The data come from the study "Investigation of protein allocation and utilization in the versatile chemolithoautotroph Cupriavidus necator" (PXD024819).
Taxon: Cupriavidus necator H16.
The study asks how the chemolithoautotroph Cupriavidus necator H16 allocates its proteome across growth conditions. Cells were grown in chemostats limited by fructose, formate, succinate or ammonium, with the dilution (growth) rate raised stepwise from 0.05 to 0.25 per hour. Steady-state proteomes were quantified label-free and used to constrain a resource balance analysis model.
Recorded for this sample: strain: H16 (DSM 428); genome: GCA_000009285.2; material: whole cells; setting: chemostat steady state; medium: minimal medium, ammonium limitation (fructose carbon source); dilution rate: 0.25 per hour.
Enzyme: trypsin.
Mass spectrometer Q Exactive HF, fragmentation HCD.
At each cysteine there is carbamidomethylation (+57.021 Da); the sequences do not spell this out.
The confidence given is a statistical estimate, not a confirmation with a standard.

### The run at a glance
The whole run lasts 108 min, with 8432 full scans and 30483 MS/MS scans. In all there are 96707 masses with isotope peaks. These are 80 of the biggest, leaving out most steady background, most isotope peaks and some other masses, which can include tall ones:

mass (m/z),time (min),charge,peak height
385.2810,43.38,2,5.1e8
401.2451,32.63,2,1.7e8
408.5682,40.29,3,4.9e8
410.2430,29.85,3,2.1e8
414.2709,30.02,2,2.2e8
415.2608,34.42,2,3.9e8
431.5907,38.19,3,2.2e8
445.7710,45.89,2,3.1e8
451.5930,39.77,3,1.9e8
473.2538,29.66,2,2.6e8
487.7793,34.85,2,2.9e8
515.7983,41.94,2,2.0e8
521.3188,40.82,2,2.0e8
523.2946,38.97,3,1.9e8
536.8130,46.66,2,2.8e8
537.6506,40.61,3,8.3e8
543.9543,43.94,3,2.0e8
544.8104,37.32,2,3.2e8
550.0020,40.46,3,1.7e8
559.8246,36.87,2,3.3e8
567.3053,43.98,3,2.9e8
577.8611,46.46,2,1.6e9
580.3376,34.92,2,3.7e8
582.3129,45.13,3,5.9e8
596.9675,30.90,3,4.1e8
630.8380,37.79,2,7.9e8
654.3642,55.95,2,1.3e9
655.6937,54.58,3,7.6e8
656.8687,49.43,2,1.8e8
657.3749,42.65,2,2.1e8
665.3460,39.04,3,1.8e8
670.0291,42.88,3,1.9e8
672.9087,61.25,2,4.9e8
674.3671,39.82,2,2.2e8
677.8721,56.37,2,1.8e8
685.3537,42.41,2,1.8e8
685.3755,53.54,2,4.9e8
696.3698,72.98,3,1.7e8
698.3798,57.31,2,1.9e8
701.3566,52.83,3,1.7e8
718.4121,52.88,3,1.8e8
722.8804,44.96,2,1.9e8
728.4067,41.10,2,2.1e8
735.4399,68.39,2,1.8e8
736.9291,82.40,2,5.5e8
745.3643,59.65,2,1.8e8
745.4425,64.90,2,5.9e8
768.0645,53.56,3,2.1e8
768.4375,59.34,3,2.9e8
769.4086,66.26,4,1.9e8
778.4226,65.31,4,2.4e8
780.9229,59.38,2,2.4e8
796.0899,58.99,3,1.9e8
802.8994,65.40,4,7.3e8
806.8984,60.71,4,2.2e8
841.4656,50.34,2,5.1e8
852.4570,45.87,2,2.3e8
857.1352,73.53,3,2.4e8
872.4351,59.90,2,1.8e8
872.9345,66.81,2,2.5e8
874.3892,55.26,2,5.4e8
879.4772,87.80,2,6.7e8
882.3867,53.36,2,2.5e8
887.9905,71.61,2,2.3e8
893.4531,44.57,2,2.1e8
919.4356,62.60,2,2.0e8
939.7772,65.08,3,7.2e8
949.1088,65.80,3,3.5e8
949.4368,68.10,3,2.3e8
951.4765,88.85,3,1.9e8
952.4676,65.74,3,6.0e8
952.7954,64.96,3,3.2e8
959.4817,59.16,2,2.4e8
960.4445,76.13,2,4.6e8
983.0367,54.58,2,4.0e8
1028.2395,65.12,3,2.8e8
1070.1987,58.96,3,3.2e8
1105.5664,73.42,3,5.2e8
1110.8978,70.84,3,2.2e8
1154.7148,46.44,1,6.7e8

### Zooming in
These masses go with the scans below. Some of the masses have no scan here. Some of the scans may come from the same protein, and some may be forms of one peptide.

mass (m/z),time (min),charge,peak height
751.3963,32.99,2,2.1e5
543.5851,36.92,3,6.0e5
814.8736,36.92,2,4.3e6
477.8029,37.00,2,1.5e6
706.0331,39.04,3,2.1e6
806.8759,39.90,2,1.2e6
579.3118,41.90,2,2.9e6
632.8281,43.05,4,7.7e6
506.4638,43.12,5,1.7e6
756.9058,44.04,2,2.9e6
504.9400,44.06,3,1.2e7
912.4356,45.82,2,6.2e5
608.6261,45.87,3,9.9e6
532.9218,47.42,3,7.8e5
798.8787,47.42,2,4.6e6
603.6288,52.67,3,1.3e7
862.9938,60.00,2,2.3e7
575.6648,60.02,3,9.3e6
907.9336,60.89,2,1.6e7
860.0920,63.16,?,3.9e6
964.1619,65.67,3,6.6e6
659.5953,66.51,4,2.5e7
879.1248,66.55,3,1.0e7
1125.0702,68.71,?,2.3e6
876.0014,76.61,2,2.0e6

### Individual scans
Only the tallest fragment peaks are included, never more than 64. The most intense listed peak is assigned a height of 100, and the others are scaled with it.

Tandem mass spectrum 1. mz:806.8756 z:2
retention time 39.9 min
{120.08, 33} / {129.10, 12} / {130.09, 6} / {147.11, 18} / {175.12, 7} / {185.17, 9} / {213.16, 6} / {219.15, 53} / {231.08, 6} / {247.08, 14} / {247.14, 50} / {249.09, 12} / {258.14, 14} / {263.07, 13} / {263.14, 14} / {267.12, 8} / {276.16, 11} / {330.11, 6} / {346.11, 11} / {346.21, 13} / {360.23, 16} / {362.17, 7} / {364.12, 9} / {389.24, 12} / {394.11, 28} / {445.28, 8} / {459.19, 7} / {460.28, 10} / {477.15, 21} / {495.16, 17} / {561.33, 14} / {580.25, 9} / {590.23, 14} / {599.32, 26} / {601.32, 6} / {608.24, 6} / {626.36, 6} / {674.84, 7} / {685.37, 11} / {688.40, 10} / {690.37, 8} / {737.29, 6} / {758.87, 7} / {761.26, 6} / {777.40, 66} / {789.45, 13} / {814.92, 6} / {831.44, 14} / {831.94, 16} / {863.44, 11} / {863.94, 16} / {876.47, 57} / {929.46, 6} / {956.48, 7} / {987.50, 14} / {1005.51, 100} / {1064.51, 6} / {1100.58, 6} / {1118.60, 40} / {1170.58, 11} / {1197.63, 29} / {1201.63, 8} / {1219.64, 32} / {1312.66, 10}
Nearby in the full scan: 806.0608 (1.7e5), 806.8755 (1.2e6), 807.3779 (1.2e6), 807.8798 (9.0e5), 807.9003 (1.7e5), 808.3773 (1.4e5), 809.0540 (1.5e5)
Marked peaks: y1 at 147.11; y2 at 276.16; y3 at 389.24; y4 at 460.28; y5 at 561.33; y6 at 690.37; y7 at 777.40; y8 at 876.47; y9 at 1005.51; y10 at 1118.60; y11 at 1219.64; b2 at 263.07; b3 at 394.11; b4 at 495.16; b5 at 608.24; b6 at 737.29; y1-H2O at 129.10; y1-NH3 at 130.09; y2-H2O at 258.14; y9-H2O at 987.50; y10-H2O at 1100.58; y11-H2O at 1201.63; y11-H2O 2+ at 601.32; b3-CH4SO at 330.11; b4-H2O at 477.15; b5-H2O at 590.23; a5 at 580.25; DM internal at 247.08
Best hit: M(+15.99)DMTLEVSETALEK [low]; or MDM(+15.99)TLEVSETALEK [low]
Too few site-determining ions to place the modification firmly.
Protein: Chaperone protein ClpB (clpB1, Q0K9H5)

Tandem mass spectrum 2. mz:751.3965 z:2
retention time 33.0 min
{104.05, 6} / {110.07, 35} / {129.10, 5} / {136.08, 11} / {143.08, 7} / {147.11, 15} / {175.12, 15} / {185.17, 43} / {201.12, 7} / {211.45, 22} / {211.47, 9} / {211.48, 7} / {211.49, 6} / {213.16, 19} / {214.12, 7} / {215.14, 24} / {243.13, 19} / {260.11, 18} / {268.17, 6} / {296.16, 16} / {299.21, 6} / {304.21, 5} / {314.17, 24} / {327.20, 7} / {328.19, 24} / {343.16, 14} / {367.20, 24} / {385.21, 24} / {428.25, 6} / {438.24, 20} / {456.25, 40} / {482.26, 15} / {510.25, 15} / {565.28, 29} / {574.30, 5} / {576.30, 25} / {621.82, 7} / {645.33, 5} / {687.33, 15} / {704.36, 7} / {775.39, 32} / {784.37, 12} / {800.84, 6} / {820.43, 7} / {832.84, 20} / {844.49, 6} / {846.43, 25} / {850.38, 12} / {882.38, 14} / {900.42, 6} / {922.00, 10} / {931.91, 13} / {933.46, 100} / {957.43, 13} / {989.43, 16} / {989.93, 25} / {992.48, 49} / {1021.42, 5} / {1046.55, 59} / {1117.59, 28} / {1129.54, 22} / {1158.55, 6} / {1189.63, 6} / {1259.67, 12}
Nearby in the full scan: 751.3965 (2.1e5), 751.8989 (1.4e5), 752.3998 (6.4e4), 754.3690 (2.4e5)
Marked peaks: y1 at 147.11; y6 at 576.30; y7 at 704.36; y8 at 775.39; y9 at 846.43; y10 at 933.46; y11 at 1046.55; y12 at 1117.59; y14 at 1259.67; b2 at 243.13; b3 at 314.17; b4 at 385.21; b5 at 456.25; y1-H2O at 129.10; y2-NH3 at 201.12; y7-NH3 at 687.33; y14-NH3 2+ at 621.82; b3-H2O at 296.16; b4-H2O at 367.20; b5-H2O at 438.24; a2 at 215.14; a5 at 428.25; AA internal at 143.08; AAA internal at 214.12; LAAA internal at 327.20
Best hit: ELAAAISAAQGTEAAK [very high]
Protein: Probable extra-cytoplasmic solute receptor (H16_B2155, Q0JZ87)

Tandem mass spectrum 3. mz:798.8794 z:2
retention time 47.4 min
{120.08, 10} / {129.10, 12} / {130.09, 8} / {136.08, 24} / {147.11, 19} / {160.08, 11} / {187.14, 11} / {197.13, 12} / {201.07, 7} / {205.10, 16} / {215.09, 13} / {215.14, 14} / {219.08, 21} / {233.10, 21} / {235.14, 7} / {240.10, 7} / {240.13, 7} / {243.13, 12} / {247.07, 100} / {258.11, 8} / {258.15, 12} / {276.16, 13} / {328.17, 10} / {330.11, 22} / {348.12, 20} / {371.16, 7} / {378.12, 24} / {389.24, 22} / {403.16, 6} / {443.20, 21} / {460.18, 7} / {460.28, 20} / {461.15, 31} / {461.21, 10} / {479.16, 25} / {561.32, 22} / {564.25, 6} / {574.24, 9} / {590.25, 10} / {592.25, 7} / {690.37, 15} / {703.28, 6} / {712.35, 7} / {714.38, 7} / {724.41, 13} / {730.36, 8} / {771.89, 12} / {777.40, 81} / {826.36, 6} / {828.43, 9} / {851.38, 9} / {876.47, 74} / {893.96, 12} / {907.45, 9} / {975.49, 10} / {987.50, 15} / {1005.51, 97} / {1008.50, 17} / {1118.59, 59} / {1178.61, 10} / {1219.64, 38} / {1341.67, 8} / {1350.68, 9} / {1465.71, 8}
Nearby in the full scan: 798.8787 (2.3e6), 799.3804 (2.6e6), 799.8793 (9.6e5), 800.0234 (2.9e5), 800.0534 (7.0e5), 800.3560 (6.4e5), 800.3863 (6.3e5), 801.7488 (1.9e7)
Marked peaks: y1 at 147.11; y2 at 276.16; y3 at 389.24; y4 at 460.28; y5 at 561.32; y6 at 690.37; y7 at 777.40; y8 at 876.47; y9 at 1005.51; y10 at 1118.59; y11 at 1219.64; y12 at 1350.68; y13 at 1465.71; b2 at 247.07; b3 at 378.12; b4 at 479.16; b5 at 592.25; y1-H2O at 129.10; y1-NH3 at 130.09; y2-H2O at 258.15; y9-H2O at 987.50; b4-H2O at 461.15; b5-H2O at 574.24; b6-H2O at 703.28; a2 at 219.08; a5 at 564.25; TL-CO internal at 187.14; TL-H2O internal at 197.13; MT-CO internal at 205.10; MT-H2O internal at 215.09; TL internal at 215.14; MT internal at 233.10; LE internal at 243.13; DMT-H2O internal at 330.11; DMT internal at 348.12; DMTL internal at 461.21
Best hit: MDMTLEVSETALEK [very high]
Protein: Chaperone protein ClpB (clpB1, Q0K9H5)

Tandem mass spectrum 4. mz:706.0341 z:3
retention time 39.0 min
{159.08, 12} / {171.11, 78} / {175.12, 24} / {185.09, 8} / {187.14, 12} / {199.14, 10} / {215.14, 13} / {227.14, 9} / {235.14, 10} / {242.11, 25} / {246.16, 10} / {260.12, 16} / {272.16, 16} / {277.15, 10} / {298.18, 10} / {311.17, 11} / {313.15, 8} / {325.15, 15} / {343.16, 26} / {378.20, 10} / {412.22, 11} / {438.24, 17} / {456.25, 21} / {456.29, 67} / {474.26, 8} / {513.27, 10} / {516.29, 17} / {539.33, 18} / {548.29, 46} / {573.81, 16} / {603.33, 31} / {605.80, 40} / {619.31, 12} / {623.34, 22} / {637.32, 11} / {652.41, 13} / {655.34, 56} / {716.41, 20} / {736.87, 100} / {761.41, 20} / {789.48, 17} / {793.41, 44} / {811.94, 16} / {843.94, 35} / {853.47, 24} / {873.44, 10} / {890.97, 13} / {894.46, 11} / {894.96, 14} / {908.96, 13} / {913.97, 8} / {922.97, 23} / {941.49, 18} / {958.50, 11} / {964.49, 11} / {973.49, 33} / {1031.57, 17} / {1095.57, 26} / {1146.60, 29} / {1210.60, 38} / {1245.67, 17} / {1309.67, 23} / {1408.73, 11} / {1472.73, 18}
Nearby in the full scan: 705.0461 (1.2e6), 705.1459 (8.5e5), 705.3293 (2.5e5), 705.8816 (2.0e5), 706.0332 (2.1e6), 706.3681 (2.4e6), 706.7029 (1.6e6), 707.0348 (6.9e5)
Marked peaks: y1 at 175.12; y2 at 246.16; y4 at 456.29; y5 at 603.33; y6 at 716.41; y7 at 853.47; y10 at 1095.57; y10 2+ at 548.29; y11 at 1210.60; y11 2+ at 605.80; y12 at 1309.67; y12 2+ at 655.34; y13 at 1472.73; y13 2+ at 736.87; y14 2+ at 793.41; y15 2+ at 843.94; y16 2+ at 894.46; y17 2+ at 922.97; y18 2+ at 973.49; b2 at 171.11; b3 at 272.16; y5-CH4SO at 539.33; y6-CH4SO at 652.41; y7-CH4SO at 789.48; y10-CH4SO at 1031.57; y10-CH4SO 2+ at 516.29; y11-CH4SO at 1146.60; y11-CH4SO 2+ at 573.81; y12-CH4SO at 1245.67; y12-CH4SO 2+ at 623.34; y13-CH4SO at 1408.73; y14-CH4SO 2+ at 761.41; y15-CH4SO 2+ at 811.94; y17-CH4SO 2+ at 890.97; y17-H2O 2+ at 913.97; y18-CH4SO 2+ at 941.49; b4-H2O at 311.17; b5-H2O at 412.22; b6-H2O at 513.27; TG internal at 159.08; TL-CO internal at 187.14; TL internal at 215.14; TGT-H2O internal at 242.11; TGT internal at 260.12; LY internal at 277.15; TLY internal at 378.20; y16 2+ M+1 at 894.96
Best hit: AVTGTTLYVDGGQHLM(+15.99)PLAR [very high]
Protein: SDR family oxidoreductase (H16_A0258, Q0KF11)

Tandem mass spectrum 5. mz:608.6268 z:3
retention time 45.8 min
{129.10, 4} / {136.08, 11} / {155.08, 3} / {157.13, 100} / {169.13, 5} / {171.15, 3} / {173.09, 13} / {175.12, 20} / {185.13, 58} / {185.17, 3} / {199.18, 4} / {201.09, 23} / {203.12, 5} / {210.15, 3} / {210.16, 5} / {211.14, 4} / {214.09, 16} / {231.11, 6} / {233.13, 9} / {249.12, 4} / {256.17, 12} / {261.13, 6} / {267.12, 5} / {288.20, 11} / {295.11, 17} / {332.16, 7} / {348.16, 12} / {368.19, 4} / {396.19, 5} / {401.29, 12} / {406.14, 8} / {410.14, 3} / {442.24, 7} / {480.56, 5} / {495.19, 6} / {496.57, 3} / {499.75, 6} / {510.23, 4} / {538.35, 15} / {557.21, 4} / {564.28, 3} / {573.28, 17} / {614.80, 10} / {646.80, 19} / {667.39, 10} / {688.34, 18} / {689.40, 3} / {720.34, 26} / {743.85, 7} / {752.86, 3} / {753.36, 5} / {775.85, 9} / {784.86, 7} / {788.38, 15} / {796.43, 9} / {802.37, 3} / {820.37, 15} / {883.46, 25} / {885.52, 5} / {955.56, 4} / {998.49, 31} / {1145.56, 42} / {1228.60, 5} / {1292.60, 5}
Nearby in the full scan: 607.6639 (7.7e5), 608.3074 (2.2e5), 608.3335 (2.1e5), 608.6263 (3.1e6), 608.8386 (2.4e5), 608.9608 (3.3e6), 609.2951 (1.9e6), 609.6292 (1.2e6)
Marked peaks: y1 at 175.12; y2 at 288.20; y3 at 401.29; y4 at 538.35; y5 at 667.39; y6 at 796.43; y7 at 883.46; y7 2+ at 442.24; y8 at 998.49; y8 2+ at 499.75; y9 at 1145.56; y9 2+ at 573.28; y10 at 1292.60; y10 2+ at 646.80; y11 2+ at 720.34; y12 2+ at 784.86; y13 2+ at 820.37; b2 at 185.13; b3 at 256.17; y9-H2O 2+ at 564.28; y10-CH4SO at 1228.60; y10-CH4SO 2+ at 614.80; y11-CH4SO 2+ at 688.34; y12-CH4SO 2+ at 752.86; y12-H2O 2+ at 775.85; y13-CH4SO 2+ at 788.38; a2 at 157.13; AE-CO internal at 173.09; AE internal at 201.09; FM(+15.99)-CO internal at 267.12; FM(+15.99) internal at 295.11; AEF internal at 348.16; M(+15.99)FD internal at 410.14; AEFM(+15.99) internal at 495.19; FM(+15.99)FD internal at 557.21; y12-CH4SO 2+ M+1 at 753.36
Best hit: ALAEFM(+15.99)FDSEEHLIR [very high]
Protein: Chaperone protein ClpB (clpB1, Q0K9H5)

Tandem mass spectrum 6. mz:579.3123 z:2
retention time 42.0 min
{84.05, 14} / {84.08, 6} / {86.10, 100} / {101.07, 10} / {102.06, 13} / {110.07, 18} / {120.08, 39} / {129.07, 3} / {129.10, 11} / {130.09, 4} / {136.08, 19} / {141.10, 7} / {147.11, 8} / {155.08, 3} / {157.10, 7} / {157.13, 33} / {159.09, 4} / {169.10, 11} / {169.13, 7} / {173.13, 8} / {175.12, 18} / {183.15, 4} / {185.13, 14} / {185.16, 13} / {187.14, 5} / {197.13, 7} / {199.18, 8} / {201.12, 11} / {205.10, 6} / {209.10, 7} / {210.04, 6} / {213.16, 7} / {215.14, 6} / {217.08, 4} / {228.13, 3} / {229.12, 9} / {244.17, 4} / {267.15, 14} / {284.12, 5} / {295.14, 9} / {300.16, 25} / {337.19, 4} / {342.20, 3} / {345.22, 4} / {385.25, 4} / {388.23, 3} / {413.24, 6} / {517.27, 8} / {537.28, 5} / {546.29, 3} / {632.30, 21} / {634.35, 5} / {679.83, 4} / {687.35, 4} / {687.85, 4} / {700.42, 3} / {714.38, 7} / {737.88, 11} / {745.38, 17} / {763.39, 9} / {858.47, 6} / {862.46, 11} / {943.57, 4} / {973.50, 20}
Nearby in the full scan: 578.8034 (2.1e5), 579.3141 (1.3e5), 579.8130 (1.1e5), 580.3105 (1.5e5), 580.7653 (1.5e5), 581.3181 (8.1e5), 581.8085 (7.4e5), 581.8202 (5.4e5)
Marked peaks: y1 at 175.12; y4 at 388.23; y5 at 517.27; y6 at 632.30; y7 at 745.38; y8 at 858.47; y9 at 973.50; b2 at 185.13; b3 at 300.16; b4 at 413.24; a2 at 157.13; a4 at 385.25; IDL internal at 342.20; Imm-E-H2O at 84.05; Imm-L/I at 86.10; Imm-E at 102.06
Best hit: AIDLIDEAAAR [very high]
Protein: Chaperone protein ClpB (clpB1, Q0K9H5)

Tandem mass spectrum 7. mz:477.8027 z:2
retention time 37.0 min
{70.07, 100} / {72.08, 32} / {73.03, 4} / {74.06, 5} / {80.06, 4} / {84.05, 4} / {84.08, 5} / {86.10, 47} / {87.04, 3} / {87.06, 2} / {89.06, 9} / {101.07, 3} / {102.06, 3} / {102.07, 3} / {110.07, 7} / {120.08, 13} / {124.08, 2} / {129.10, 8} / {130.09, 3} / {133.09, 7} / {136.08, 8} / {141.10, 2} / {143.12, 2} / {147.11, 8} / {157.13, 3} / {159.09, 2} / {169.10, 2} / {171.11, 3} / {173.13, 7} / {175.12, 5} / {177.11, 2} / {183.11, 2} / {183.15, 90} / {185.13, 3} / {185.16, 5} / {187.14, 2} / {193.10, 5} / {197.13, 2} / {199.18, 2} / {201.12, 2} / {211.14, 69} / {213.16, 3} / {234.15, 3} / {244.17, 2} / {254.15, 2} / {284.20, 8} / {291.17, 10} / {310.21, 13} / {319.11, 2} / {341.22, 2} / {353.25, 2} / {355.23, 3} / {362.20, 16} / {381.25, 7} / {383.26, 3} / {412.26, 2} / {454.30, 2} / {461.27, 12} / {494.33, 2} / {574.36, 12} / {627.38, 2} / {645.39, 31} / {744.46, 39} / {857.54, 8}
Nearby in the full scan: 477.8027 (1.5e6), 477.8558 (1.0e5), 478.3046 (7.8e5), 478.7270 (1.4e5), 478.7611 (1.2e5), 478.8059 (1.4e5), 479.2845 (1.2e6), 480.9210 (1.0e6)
Marked peaks: y1 at 147.11; y2 at 234.15; y3 at 291.17; y4 at 362.20; y5 at 461.27; y6 at 574.36; y7 at 645.39; y8 at 744.46; y9 at 857.54; b2 at 211.14; b3 at 310.21; b4 at 381.25; b5 at 494.33; y1-H2O at 129.10; y1-NH3 at 130.09; y7-H2O at 627.38; a2 at 183.15; a4 at 353.25; VA-CO internal at 143.12; AI-CO internal at 157.13; VA internal at 171.11; AI internal at 185.13; LV-CO internal at 185.16; LV internal at 213.16; LVA internal at 284.20; IVAG internal at 341.22; AIVA internal at 355.23; VAIV internal at 383.26; Imm-P at 70.07; Imm-V at 72.08; Imm-K-NH3 at 84.08; Imm-L/I at 86.10
Best hit: PLVAIVAGSK [high]

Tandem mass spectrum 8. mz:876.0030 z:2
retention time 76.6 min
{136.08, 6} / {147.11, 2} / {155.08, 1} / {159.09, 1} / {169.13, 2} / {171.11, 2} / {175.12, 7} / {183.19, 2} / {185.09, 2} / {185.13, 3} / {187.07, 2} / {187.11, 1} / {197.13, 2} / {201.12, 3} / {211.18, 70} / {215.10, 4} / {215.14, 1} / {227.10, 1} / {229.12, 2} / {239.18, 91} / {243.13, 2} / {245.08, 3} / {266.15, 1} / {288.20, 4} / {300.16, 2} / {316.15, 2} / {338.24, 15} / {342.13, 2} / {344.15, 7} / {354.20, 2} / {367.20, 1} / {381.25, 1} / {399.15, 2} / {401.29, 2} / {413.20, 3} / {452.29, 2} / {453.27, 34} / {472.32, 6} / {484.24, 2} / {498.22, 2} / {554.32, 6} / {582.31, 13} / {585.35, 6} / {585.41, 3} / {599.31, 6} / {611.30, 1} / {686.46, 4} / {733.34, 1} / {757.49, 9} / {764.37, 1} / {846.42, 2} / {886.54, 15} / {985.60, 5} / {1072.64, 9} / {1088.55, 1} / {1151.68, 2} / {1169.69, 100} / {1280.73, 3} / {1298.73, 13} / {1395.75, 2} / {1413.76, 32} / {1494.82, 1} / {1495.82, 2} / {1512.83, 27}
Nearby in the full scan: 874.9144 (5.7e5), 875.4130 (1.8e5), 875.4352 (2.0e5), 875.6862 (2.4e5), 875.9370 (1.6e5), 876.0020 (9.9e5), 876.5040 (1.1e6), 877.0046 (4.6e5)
Marked peaks: y1 at 175.12; y2 at 288.20; y3 at 401.29; y4 at 472.32; y5 at 585.41; y6 at 686.46; y7 at 757.49; y8 at 886.54; y9 at 985.60; y10 at 1072.64; y11 at 1169.69; y11 2+ at 585.35; y12 at 1298.73; y13 at 1413.76; y14 at 1512.83; b2 at 239.18; b3 at 338.24; b4 at 453.27; b5 at 582.31; y11-H2O at 1151.68; y12-H2O at 1280.73; y13-H2O at 1395.75; y14-H2O at 1494.82; a2 at 211.18; a5 at 554.32; PS internal at 185.09; IA internal at 185.13; SV internal at 187.11; TI-H2O internal at 197.13; VE-CO internal at 201.12; VD internal at 215.10; TI internal at 215.14; EP internal at 227.10; VE internal at 229.12; DE internal at 245.08; VEA internal at 300.16; SVE internal at 316.15; DEP internal at 342.13; VDE internal at 344.15; EPSV internal at 413.20; PSVEA internal at 484.24; y14-H2O M+1 at 1495.82
Best hit: (+26.02)-VLVDEPSVEATIAILR [high]
Protein: Chaperone protein ClpB (clpB1, Q0K9H5)

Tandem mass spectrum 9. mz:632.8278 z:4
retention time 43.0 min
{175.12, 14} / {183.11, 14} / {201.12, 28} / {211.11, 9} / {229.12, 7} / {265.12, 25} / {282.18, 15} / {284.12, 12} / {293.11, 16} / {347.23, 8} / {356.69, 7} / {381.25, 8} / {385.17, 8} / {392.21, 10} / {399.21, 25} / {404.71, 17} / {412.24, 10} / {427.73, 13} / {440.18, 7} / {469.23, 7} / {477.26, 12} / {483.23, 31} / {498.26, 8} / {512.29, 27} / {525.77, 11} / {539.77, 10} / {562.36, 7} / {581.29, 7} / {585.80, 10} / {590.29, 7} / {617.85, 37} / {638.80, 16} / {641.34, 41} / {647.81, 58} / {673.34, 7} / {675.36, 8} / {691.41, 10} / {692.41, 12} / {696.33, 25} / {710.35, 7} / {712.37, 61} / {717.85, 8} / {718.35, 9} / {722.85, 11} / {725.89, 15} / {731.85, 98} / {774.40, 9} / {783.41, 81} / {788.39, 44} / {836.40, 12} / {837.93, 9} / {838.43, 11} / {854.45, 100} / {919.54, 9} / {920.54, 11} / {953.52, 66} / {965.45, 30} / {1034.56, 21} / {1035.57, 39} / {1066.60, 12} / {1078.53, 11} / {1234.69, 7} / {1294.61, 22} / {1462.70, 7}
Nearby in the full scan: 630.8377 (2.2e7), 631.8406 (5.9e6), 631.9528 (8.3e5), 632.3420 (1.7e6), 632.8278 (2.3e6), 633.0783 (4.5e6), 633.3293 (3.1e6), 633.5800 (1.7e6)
Marked peaks: y1 at 175.12; y3 at 399.21; y4 at 512.29; y5 at 641.34; y6 at 712.37; y6 2+ at 356.69; y7 at 783.41; y7 2+ at 392.21; y8 at 854.45; y8 2+ at 427.73; y9 at 953.52; y9 2+ at 477.26; y10 at 1066.60; y12 at 1234.69; y12 2+ at 617.85; y12 3+ at 412.24; y13 2+ at 675.36; y14 2+ at 725.89; b2 at 293.11; b7 at 836.40; b8 at 965.45; b8 2+ at 483.23; b9 at 1078.53; b9 2+ at 539.77; b10 2+ at 590.29; b11 at 1294.61; b11 2+ at 647.81; b12 2+ at 696.33; b13 at 1462.70; b13 2+ at 731.85; b14 2+ at 788.39; b15 2+ at 837.93; y16-NH3 2+ at 838.43; b10-H2O 2+ at 581.29; b11-H2O 2+ at 638.80; b13-H2O 2+ at 722.85; a2 at 265.12; LS-H2O internal at 183.11; LS internal at 201.12; VE-H2O internal at 211.11; VE internal at 229.12; PAI internal at 282.18; DPA internal at 284.12; PAIV internal at 381.25; TDPA internal at 385.17
Best hit: YELHHGVEITDPAIVAAAELSHR [very high]
Protein: Chaperone protein ClpB (clpB1, Q0K9H5)

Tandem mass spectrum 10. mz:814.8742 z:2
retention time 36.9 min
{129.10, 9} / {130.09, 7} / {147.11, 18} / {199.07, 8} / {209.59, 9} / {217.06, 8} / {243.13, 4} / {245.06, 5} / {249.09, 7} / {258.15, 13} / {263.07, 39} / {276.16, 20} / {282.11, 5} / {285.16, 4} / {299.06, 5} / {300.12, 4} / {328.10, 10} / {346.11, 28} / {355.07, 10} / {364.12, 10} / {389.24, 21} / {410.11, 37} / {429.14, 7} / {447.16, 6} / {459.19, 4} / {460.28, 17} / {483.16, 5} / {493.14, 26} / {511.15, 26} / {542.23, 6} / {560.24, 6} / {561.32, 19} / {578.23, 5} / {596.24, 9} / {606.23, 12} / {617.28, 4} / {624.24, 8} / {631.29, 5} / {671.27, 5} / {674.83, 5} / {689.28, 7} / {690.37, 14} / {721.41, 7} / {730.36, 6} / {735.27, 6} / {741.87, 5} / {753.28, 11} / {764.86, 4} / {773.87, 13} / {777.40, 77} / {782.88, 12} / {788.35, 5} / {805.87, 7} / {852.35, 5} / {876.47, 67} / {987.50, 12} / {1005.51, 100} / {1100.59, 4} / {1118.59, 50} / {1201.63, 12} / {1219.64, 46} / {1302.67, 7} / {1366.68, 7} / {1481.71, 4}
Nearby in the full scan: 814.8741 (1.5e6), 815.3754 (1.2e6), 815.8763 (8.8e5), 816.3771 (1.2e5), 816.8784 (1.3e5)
Against scan 3, this peptide measures about 31.99 Da heavier. Recurring here: scan 3's y4, y5, y6, y7, y8, y9, y10 and y11. Shifted by that mass: scan 3's b3 to 410.11, b4 to 511.15, b5 to 624.24.
Marked peaks: y1 at 147.11; y2 at 276.16; y3 at 389.24; y4 at 460.28; y5 at 561.32; y6 at 690.37; y7 at 777.40; y8 at 876.47; y9 at 1005.51; y10 at 1118.59; y11 at 1219.64; y12 at 1366.68; y13 at 1481.71; b2 at 263.07; b3 at 410.11; b4 at 511.15; b5 at 624.24; b6 at 753.28; b7 at 852.35; y1-H2O at 129.10; y1-NH3 at 130.09; y2-H2O at 258.15; y9-H2O at 987.50; y10-H2O at 1100.59; y11-H2O at 1201.63; y12-CH4SO at 1302.67; y12-H2O 2+ at 674.83; b2-CH4SO at 199.07; b2-H2O at 245.06; b3-CH4SO at 346.11; b4-CH4SO at 447.16; b4-H2O at 493.14; b5-CH4SO at 560.24; b5-H2O at 606.23; b6-CH4SO at 689.28; b6-H2O at 735.27; b7-CH4SO at 788.35; a4 at 483.16; a5 at 596.24; parent-CH4SO 2+ at 782.88; parent-H2O 2+ at 805.87; LE internal at 243.13; M(+15.99)T internal at 249.09; DM(+15.99)T internal at 364.12
Best hit: M(+15.99)DM(+15.99)TLEVSETALEK [very high]
Protein: Chaperone protein ClpB (clpB1, Q0K9H5)

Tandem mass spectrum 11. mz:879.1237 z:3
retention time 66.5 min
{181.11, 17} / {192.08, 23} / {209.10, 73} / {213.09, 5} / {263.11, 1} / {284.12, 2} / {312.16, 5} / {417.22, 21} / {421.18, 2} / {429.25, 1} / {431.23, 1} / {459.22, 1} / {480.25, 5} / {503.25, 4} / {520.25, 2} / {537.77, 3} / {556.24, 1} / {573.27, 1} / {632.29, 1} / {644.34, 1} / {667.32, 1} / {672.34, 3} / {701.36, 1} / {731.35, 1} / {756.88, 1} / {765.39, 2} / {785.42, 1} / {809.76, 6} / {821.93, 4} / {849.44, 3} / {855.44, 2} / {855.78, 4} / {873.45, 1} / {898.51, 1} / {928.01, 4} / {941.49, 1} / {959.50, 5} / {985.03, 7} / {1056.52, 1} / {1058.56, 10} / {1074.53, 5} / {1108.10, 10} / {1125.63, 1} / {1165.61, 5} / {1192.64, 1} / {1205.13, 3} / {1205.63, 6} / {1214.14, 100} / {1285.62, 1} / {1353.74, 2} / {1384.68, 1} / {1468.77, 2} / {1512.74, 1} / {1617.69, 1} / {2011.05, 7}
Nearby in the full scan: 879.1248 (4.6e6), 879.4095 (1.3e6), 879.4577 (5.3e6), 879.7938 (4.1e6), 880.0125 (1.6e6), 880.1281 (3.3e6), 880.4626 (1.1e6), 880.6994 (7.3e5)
Marked peaks: y4 at 417.22; y9 at 959.50; y9 2+ at 480.25; y10 at 1074.53; y10 2+ at 537.77; y13 2+ at 701.36; y14 2+ at 765.39; y15 2+ at 821.93; y17 2+ at 928.01; y18 2+ at 985.03; y19 2+ at 1058.56; y20 2+ at 1108.10; y21 2+ at 1165.61; y22 2+ at 1214.14; y22 3+ at 809.76; y23 3+ at 855.44; b2 at 209.10; b4 at 421.18; b5 at 520.25; b6 at 667.32; y9-H2O at 941.49; y10-H2O at 1056.52; y12-NH3 at 1285.62; y13-NH3 at 1384.68; y14-NH3 at 1512.74; y14-NH3 2+ at 756.88; y22-H2O 2+ at 1205.13; y22-NH3 2+ at 1205.63; a2 at 181.11; parent-NH3 3+ at 873.45; PD internal at 213.09; PDV internal at 312.16; PDVF internal at 459.22; PDVFN internal at 573.27; PDVFNV internal at 672.34; y23 3+ M+1 at 855.78
Best hit: AHPDVFNVLLQVLDDGRLTDGQGR [very high]
Protein: Chaperone protein ClpB (clpB1, Q0K9H5)

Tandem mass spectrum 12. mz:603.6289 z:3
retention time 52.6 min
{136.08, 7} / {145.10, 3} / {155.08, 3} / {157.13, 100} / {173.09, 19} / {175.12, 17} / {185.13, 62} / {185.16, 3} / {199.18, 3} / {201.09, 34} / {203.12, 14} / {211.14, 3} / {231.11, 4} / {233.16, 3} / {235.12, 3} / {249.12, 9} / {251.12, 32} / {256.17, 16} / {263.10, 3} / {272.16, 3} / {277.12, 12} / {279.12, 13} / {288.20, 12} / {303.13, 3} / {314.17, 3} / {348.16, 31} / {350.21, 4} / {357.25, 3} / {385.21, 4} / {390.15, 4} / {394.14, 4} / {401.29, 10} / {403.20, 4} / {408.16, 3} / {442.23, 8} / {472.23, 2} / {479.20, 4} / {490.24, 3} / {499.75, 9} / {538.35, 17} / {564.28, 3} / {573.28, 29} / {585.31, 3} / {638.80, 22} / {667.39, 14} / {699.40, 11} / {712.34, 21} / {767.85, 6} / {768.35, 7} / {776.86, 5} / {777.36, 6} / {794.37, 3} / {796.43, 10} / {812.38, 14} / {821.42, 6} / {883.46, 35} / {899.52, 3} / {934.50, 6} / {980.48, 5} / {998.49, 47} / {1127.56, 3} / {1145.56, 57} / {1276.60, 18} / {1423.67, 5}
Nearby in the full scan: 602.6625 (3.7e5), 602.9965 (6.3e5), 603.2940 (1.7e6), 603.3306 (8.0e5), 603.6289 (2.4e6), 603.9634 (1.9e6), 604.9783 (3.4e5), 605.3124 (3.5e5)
Marked peaks: y1 at 175.12; y2 at 288.20; y3 at 401.29; y4 at 538.35; y5 at 667.39; y6 at 796.43; y7 at 883.46; y7 2+ at 442.23; y8 at 998.49; y8 2+ at 499.75; y9 at 1145.56; y9 2+ at 573.28; y10 at 1276.60; y10 2+ at 638.80; y11 at 1423.67; y11 2+ at 712.34; y12 2+ at 776.86; y13 2+ at 812.38; b2 at 185.13; b3 at 256.17; b4 at 385.21; y8-H2O at 980.48; y9-H2O at 1127.56; y9-H2O 2+ at 564.28; y12-H2O 2+ at 767.85; a2 at 157.13; AE-CO internal at 173.09; AE internal at 201.09; EF-CO internal at 249.12; FM-CO internal at 251.12; FD internal at 263.10; EF internal at 277.12; FM internal at 279.12; LAE internal at 314.17; AEF internal at 348.16; EFM-H2O internal at 390.15; MFD internal at 394.14; EFM internal at 408.16; AEFM internal at 479.20; y12-H2O 2+ M+1 at 768.35; y12 2+ M+1 at 777.36
Best hit: ALAEFMFDSEEHLIR with an M+1 precursor [very high]
Protein: Chaperone protein ClpB (clpB1, Q0K9H5)

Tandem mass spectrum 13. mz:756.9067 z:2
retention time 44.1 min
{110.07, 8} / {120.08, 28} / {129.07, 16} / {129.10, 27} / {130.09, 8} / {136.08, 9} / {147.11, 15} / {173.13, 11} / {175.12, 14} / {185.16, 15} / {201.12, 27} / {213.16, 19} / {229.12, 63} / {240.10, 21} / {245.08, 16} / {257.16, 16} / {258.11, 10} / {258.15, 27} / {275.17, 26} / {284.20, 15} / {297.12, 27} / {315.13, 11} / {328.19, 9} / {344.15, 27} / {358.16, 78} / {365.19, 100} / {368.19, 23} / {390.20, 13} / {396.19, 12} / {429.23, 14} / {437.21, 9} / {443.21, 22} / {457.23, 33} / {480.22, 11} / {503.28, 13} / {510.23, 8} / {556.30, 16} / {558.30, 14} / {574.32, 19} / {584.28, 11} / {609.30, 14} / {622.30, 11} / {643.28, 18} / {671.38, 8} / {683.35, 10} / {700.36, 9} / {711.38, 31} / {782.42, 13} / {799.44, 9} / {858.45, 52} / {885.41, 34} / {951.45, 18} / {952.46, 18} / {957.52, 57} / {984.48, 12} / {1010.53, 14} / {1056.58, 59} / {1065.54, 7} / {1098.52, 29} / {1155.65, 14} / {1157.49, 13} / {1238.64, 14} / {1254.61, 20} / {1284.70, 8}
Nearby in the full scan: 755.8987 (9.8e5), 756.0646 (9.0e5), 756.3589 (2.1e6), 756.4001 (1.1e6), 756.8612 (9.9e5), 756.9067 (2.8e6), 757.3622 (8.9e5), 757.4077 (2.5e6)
Marked peaks: y1 at 147.11; y2 at 275.17; y3 at 390.20; y4 at 503.28; y5 at 574.32; y6 at 711.38; y7 at 858.45; y8 at 957.52; y9 at 1056.58; y10 at 1155.65; y11 at 1284.70; y12 2+ at 700.36; b2 at 229.12; b3 at 358.16; b4 at 457.23; b5 at 556.30; b9 at 1010.53; b11 at 1238.64; y1-H2O at 129.10; y1-NH3 at 130.09; y2-H2O at 257.16; y2-NH3 at 258.15; a2 at 201.12; a4 at 429.23; DE internal at 245.08; EVV internal at 328.19; DEV internal at 344.15; HALD internal at 437.21; DEVV internal at 443.21; Imm-H at 110.07; Imm-F at 120.08
Best hit: IDEVVVFHALDQK [very high]
Protein: Chaperone protein ClpB (clpB1, Q0K9H5)

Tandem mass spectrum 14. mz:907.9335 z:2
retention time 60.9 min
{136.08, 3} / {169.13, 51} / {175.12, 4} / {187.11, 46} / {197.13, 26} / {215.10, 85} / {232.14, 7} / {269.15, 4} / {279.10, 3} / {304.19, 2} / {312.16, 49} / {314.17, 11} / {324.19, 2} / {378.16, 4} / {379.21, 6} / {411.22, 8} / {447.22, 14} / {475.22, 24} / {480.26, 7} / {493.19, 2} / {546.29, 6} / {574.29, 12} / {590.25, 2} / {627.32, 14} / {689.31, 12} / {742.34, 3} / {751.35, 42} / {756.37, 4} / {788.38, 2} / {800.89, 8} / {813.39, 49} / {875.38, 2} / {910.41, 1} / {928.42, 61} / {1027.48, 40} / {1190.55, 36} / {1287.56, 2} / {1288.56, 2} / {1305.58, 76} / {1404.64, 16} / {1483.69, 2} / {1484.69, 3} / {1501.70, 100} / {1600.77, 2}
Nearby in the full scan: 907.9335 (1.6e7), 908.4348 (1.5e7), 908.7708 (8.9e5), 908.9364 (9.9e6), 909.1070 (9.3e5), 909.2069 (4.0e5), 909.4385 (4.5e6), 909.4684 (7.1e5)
Marked peaks: y1 at 175.12; y2 at 232.14; y3 at 379.21; y4 at 480.26; y5 at 627.32; y6 at 756.37; y7 at 813.39; y8 at 928.42; y9 at 1027.48; y10 at 1190.55; y11 at 1305.58; y12 at 1404.64; y13 at 1501.70; y13 2+ at 751.35; y14 at 1600.77; y14 2+ at 800.89; b2 at 215.10; b3 at 314.17; b4 at 411.22; b7 at 788.38; y8-H2O at 910.41; y11-H2O at 1287.56; y13-H2O at 1483.69; y13-H2O 2+ at 742.34; a2 at 187.11; VP-CO internal at 169.13; VP internal at 197.13; DY internal at 279.10; PVD internal at 312.16; VDY internal at 378.16; PVDY internal at 475.22; DYVD internal at 493.19; PVDYV internal at 574.29; PVDYVD internal at 689.31; Imm-Y at 136.08; y11-H2O M+1 at 1288.56; y13-H2O M+1 at 1484.69
Best hit: DVVPVDYVDGEFTFGR [very high]
Protein: Chaperone protein ClpB (clpB1, Q0K9H5)

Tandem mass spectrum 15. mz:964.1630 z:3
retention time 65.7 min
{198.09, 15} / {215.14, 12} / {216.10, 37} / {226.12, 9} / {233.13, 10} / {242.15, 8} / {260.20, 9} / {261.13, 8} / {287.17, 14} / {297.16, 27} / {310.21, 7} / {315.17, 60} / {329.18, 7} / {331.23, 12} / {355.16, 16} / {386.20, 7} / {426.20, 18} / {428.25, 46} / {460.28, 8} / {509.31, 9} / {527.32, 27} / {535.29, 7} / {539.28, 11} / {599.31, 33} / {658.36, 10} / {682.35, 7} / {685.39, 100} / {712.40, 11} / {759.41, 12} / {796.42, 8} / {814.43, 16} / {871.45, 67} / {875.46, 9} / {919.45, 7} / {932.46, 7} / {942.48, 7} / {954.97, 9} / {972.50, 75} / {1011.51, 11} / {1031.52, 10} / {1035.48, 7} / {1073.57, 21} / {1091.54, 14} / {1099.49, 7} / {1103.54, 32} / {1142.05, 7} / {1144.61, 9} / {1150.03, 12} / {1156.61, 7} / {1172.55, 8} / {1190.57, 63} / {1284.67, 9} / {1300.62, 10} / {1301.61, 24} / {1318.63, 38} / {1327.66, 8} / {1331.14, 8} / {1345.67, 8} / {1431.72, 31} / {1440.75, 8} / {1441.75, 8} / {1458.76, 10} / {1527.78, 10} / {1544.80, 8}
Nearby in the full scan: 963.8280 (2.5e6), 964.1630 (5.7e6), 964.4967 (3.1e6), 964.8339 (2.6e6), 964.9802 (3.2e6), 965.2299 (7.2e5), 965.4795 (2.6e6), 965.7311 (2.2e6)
Marked peaks: y2 at 260.20; y3 at 331.23; y4 at 460.28; y6 at 685.39; y7 at 814.43; y8 at 871.45; y9 at 972.50; y10 at 1103.54; y11 at 1190.57; y12 at 1318.63; y13 at 1431.72; y14 at 1544.80; b2 at 216.10; b3 at 315.17; b4 at 428.25; b5 at 527.32; b6 at 658.36; b7 at 759.41; b10 at 1073.57; b13 at 1345.67; b14 at 1458.76; y7-H2O at 796.42; y11-H2O at 1172.55; y12-H2O at 1300.62; y12-NH3 at 1301.61; y14-NH3 at 1527.78; b2-H2O at 198.09; b3-H2O at 297.16; b5-H2O at 509.31; b9-H2O at 942.48; b13-H2O at 1327.66; b14-H2O at 1440.75; a3 at 287.17; PQ internal at 226.12; QI internal at 242.15; SQI internal at 329.18; EPQ internal at 355.16; LGSQ internal at 386.20; PQEA internal at 426.20; PQEAI internal at 539.28; b14-H2O M+1 at 1441.75
Best hit: NTVIVMTSNLGSQIIQSMTGEPQEAIK with an M+1 precursor [very high]
Protein: Chaperone protein ClpB (clpB1, Q0K9H5)

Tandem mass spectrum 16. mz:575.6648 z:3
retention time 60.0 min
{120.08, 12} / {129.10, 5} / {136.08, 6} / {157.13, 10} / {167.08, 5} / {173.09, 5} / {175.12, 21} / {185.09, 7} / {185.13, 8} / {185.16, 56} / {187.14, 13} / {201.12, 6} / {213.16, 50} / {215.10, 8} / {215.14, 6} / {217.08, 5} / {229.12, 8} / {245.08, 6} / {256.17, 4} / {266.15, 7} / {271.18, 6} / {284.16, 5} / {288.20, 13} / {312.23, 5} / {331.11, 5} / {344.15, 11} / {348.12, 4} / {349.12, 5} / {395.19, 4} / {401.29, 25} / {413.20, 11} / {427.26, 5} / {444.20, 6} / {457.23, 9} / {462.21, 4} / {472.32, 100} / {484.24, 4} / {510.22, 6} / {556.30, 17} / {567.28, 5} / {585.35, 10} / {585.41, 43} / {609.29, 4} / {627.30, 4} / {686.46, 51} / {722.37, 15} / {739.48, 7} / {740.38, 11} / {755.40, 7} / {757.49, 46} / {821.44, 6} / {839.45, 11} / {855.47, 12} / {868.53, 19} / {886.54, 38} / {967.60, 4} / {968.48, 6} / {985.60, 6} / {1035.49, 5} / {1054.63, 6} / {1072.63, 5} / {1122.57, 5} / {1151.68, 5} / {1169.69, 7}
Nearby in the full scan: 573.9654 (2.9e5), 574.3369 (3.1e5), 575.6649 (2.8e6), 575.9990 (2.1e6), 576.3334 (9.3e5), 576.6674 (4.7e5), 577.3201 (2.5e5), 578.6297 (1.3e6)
Compared with scan 8, the neutral mass is about 26.02 Da lighter. The peaks in common include that scan's y5, y6, y7, y8, y9, y10, y11 and y11 2+. Shifted by that mass: scan 8's b2 to 213.16, b3 to 312.23, b4 to 427.26, b5 to 556.30.
Marked peaks: y1 at 175.12; y2 at 288.20; y3 at 401.29; y4 at 472.32; y5 at 585.41; y6 at 686.46; y7 at 757.49; y8 at 886.54; y9 at 985.60; y10 at 1072.63; y11 at 1169.69; y11 2+ at 585.35; b2 at 213.16; b3 at 312.23; b4 at 427.26; b5 at 556.30; b7 at 740.38; b8 at 839.45; y2-NH3 at 271.18; y7-H2O at 739.48; y8-H2O at 868.53; y9-H2O at 967.60; y10-H2O at 1054.63; y11-H2O at 1151.68; b7-H2O at 722.37; b8-H2O at 821.44; b11-H2O at 1122.57; a2 at 185.16; IA-CO internal at 157.13; PS-H2O internal at 167.08; AT internal at 173.09; PS internal at 185.09; IA internal at 185.13; TI-CO internal at 187.14; VE-CO internal at 201.12; VD internal at 215.10; TI internal at 215.14; DE-CO internal at 217.08; VE internal at 229.12; DE internal at 245.08; PSV-H2O internal at 266.15; PSV internal at 284.16; VDE internal at 344.15; EPSV internal at 413.20; LVDE internal at 457.23; PSVEA internal at 484.24
Best hit: VLVDEPSVEATIAILR [very high]
Protein: Chaperone protein ClpB (clpB1, Q0K9H5)

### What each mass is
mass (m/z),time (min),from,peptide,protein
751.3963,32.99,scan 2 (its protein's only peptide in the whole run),ELAAAISAAQGTEAAK,Probable extra-cytoplasmic solute receptor (Q0JZ87) (rests on one peptide)
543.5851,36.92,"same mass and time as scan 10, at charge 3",M(+15.99)DM(+15.99)TLEVSETALEK,clpB1
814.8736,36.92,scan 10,M(+15.99)DM(+15.99)TLEVSETALEK,clpB1
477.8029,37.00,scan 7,PLVAIVAGSK,-
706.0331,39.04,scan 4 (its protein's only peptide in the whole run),AVTGTTLYVDGGQHLM(+15.99)PLAR,SDR family oxidoreductase (Q0KF11) (rests on one peptide)
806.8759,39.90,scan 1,M(+15.99)DMTLEVSETALEK (site uncertain),clpB1
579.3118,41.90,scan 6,AIDLIDEAAAR,clpB1
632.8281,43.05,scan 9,YELHHGVEITDPAIVAAAELSHR,clpB1
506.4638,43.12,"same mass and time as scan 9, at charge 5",YELHHGVEITDPAIVAAAELSHR,clpB1
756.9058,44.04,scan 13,IDEVVVFHALDQK,clpB1
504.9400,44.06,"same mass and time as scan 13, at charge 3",IDEVVVFHALDQK,clpB1
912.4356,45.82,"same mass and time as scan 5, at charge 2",ALAEFM(+15.99)FDSEEHLIR,clpB1
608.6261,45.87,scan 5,ALAEFM(+15.99)FDSEEHLIR,clpB1
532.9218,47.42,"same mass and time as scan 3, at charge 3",MDMTLEVSETALEK,clpB1
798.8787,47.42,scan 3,MDMTLEVSETALEK,clpB1
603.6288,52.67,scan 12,ALAEFMFDSEEHLIR with an M+1 precursor,clpB1
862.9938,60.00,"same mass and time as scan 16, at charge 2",VLVDEPSVEATIAILR,clpB1
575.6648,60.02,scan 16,VLVDEPSVEATIAILR,clpB1
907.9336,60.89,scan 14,DVVPVDYVDGEFTFGR,clpB1
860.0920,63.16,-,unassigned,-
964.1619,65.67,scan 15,NTVIVMTSNLGSQIIQSMTGEPQEAIK with an M+1 precursor,clpB1
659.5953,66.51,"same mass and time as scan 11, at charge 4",AHPDVFNVLLQVLDDGRLTDGQGR,clpB1
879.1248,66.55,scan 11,AHPDVFNVLLQVLDDGRLTDGQGR,clpB1
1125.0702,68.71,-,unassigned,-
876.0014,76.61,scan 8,(+26.02)-VLVDEPSVEATIAILR,clpB1

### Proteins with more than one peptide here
- Scans 1, 3, 5, 6, 8, 9, 10, 11, 12, 13, 14, 15 and 16: 9 peptides of Chaperone protein ClpB (clpB1, Q0K9H5). These scans cover residues 335-350, 356-378, 389-399, 620-634, 685-708, 714-740, 759-771, 791-804 and 844-859 of its 862 residues.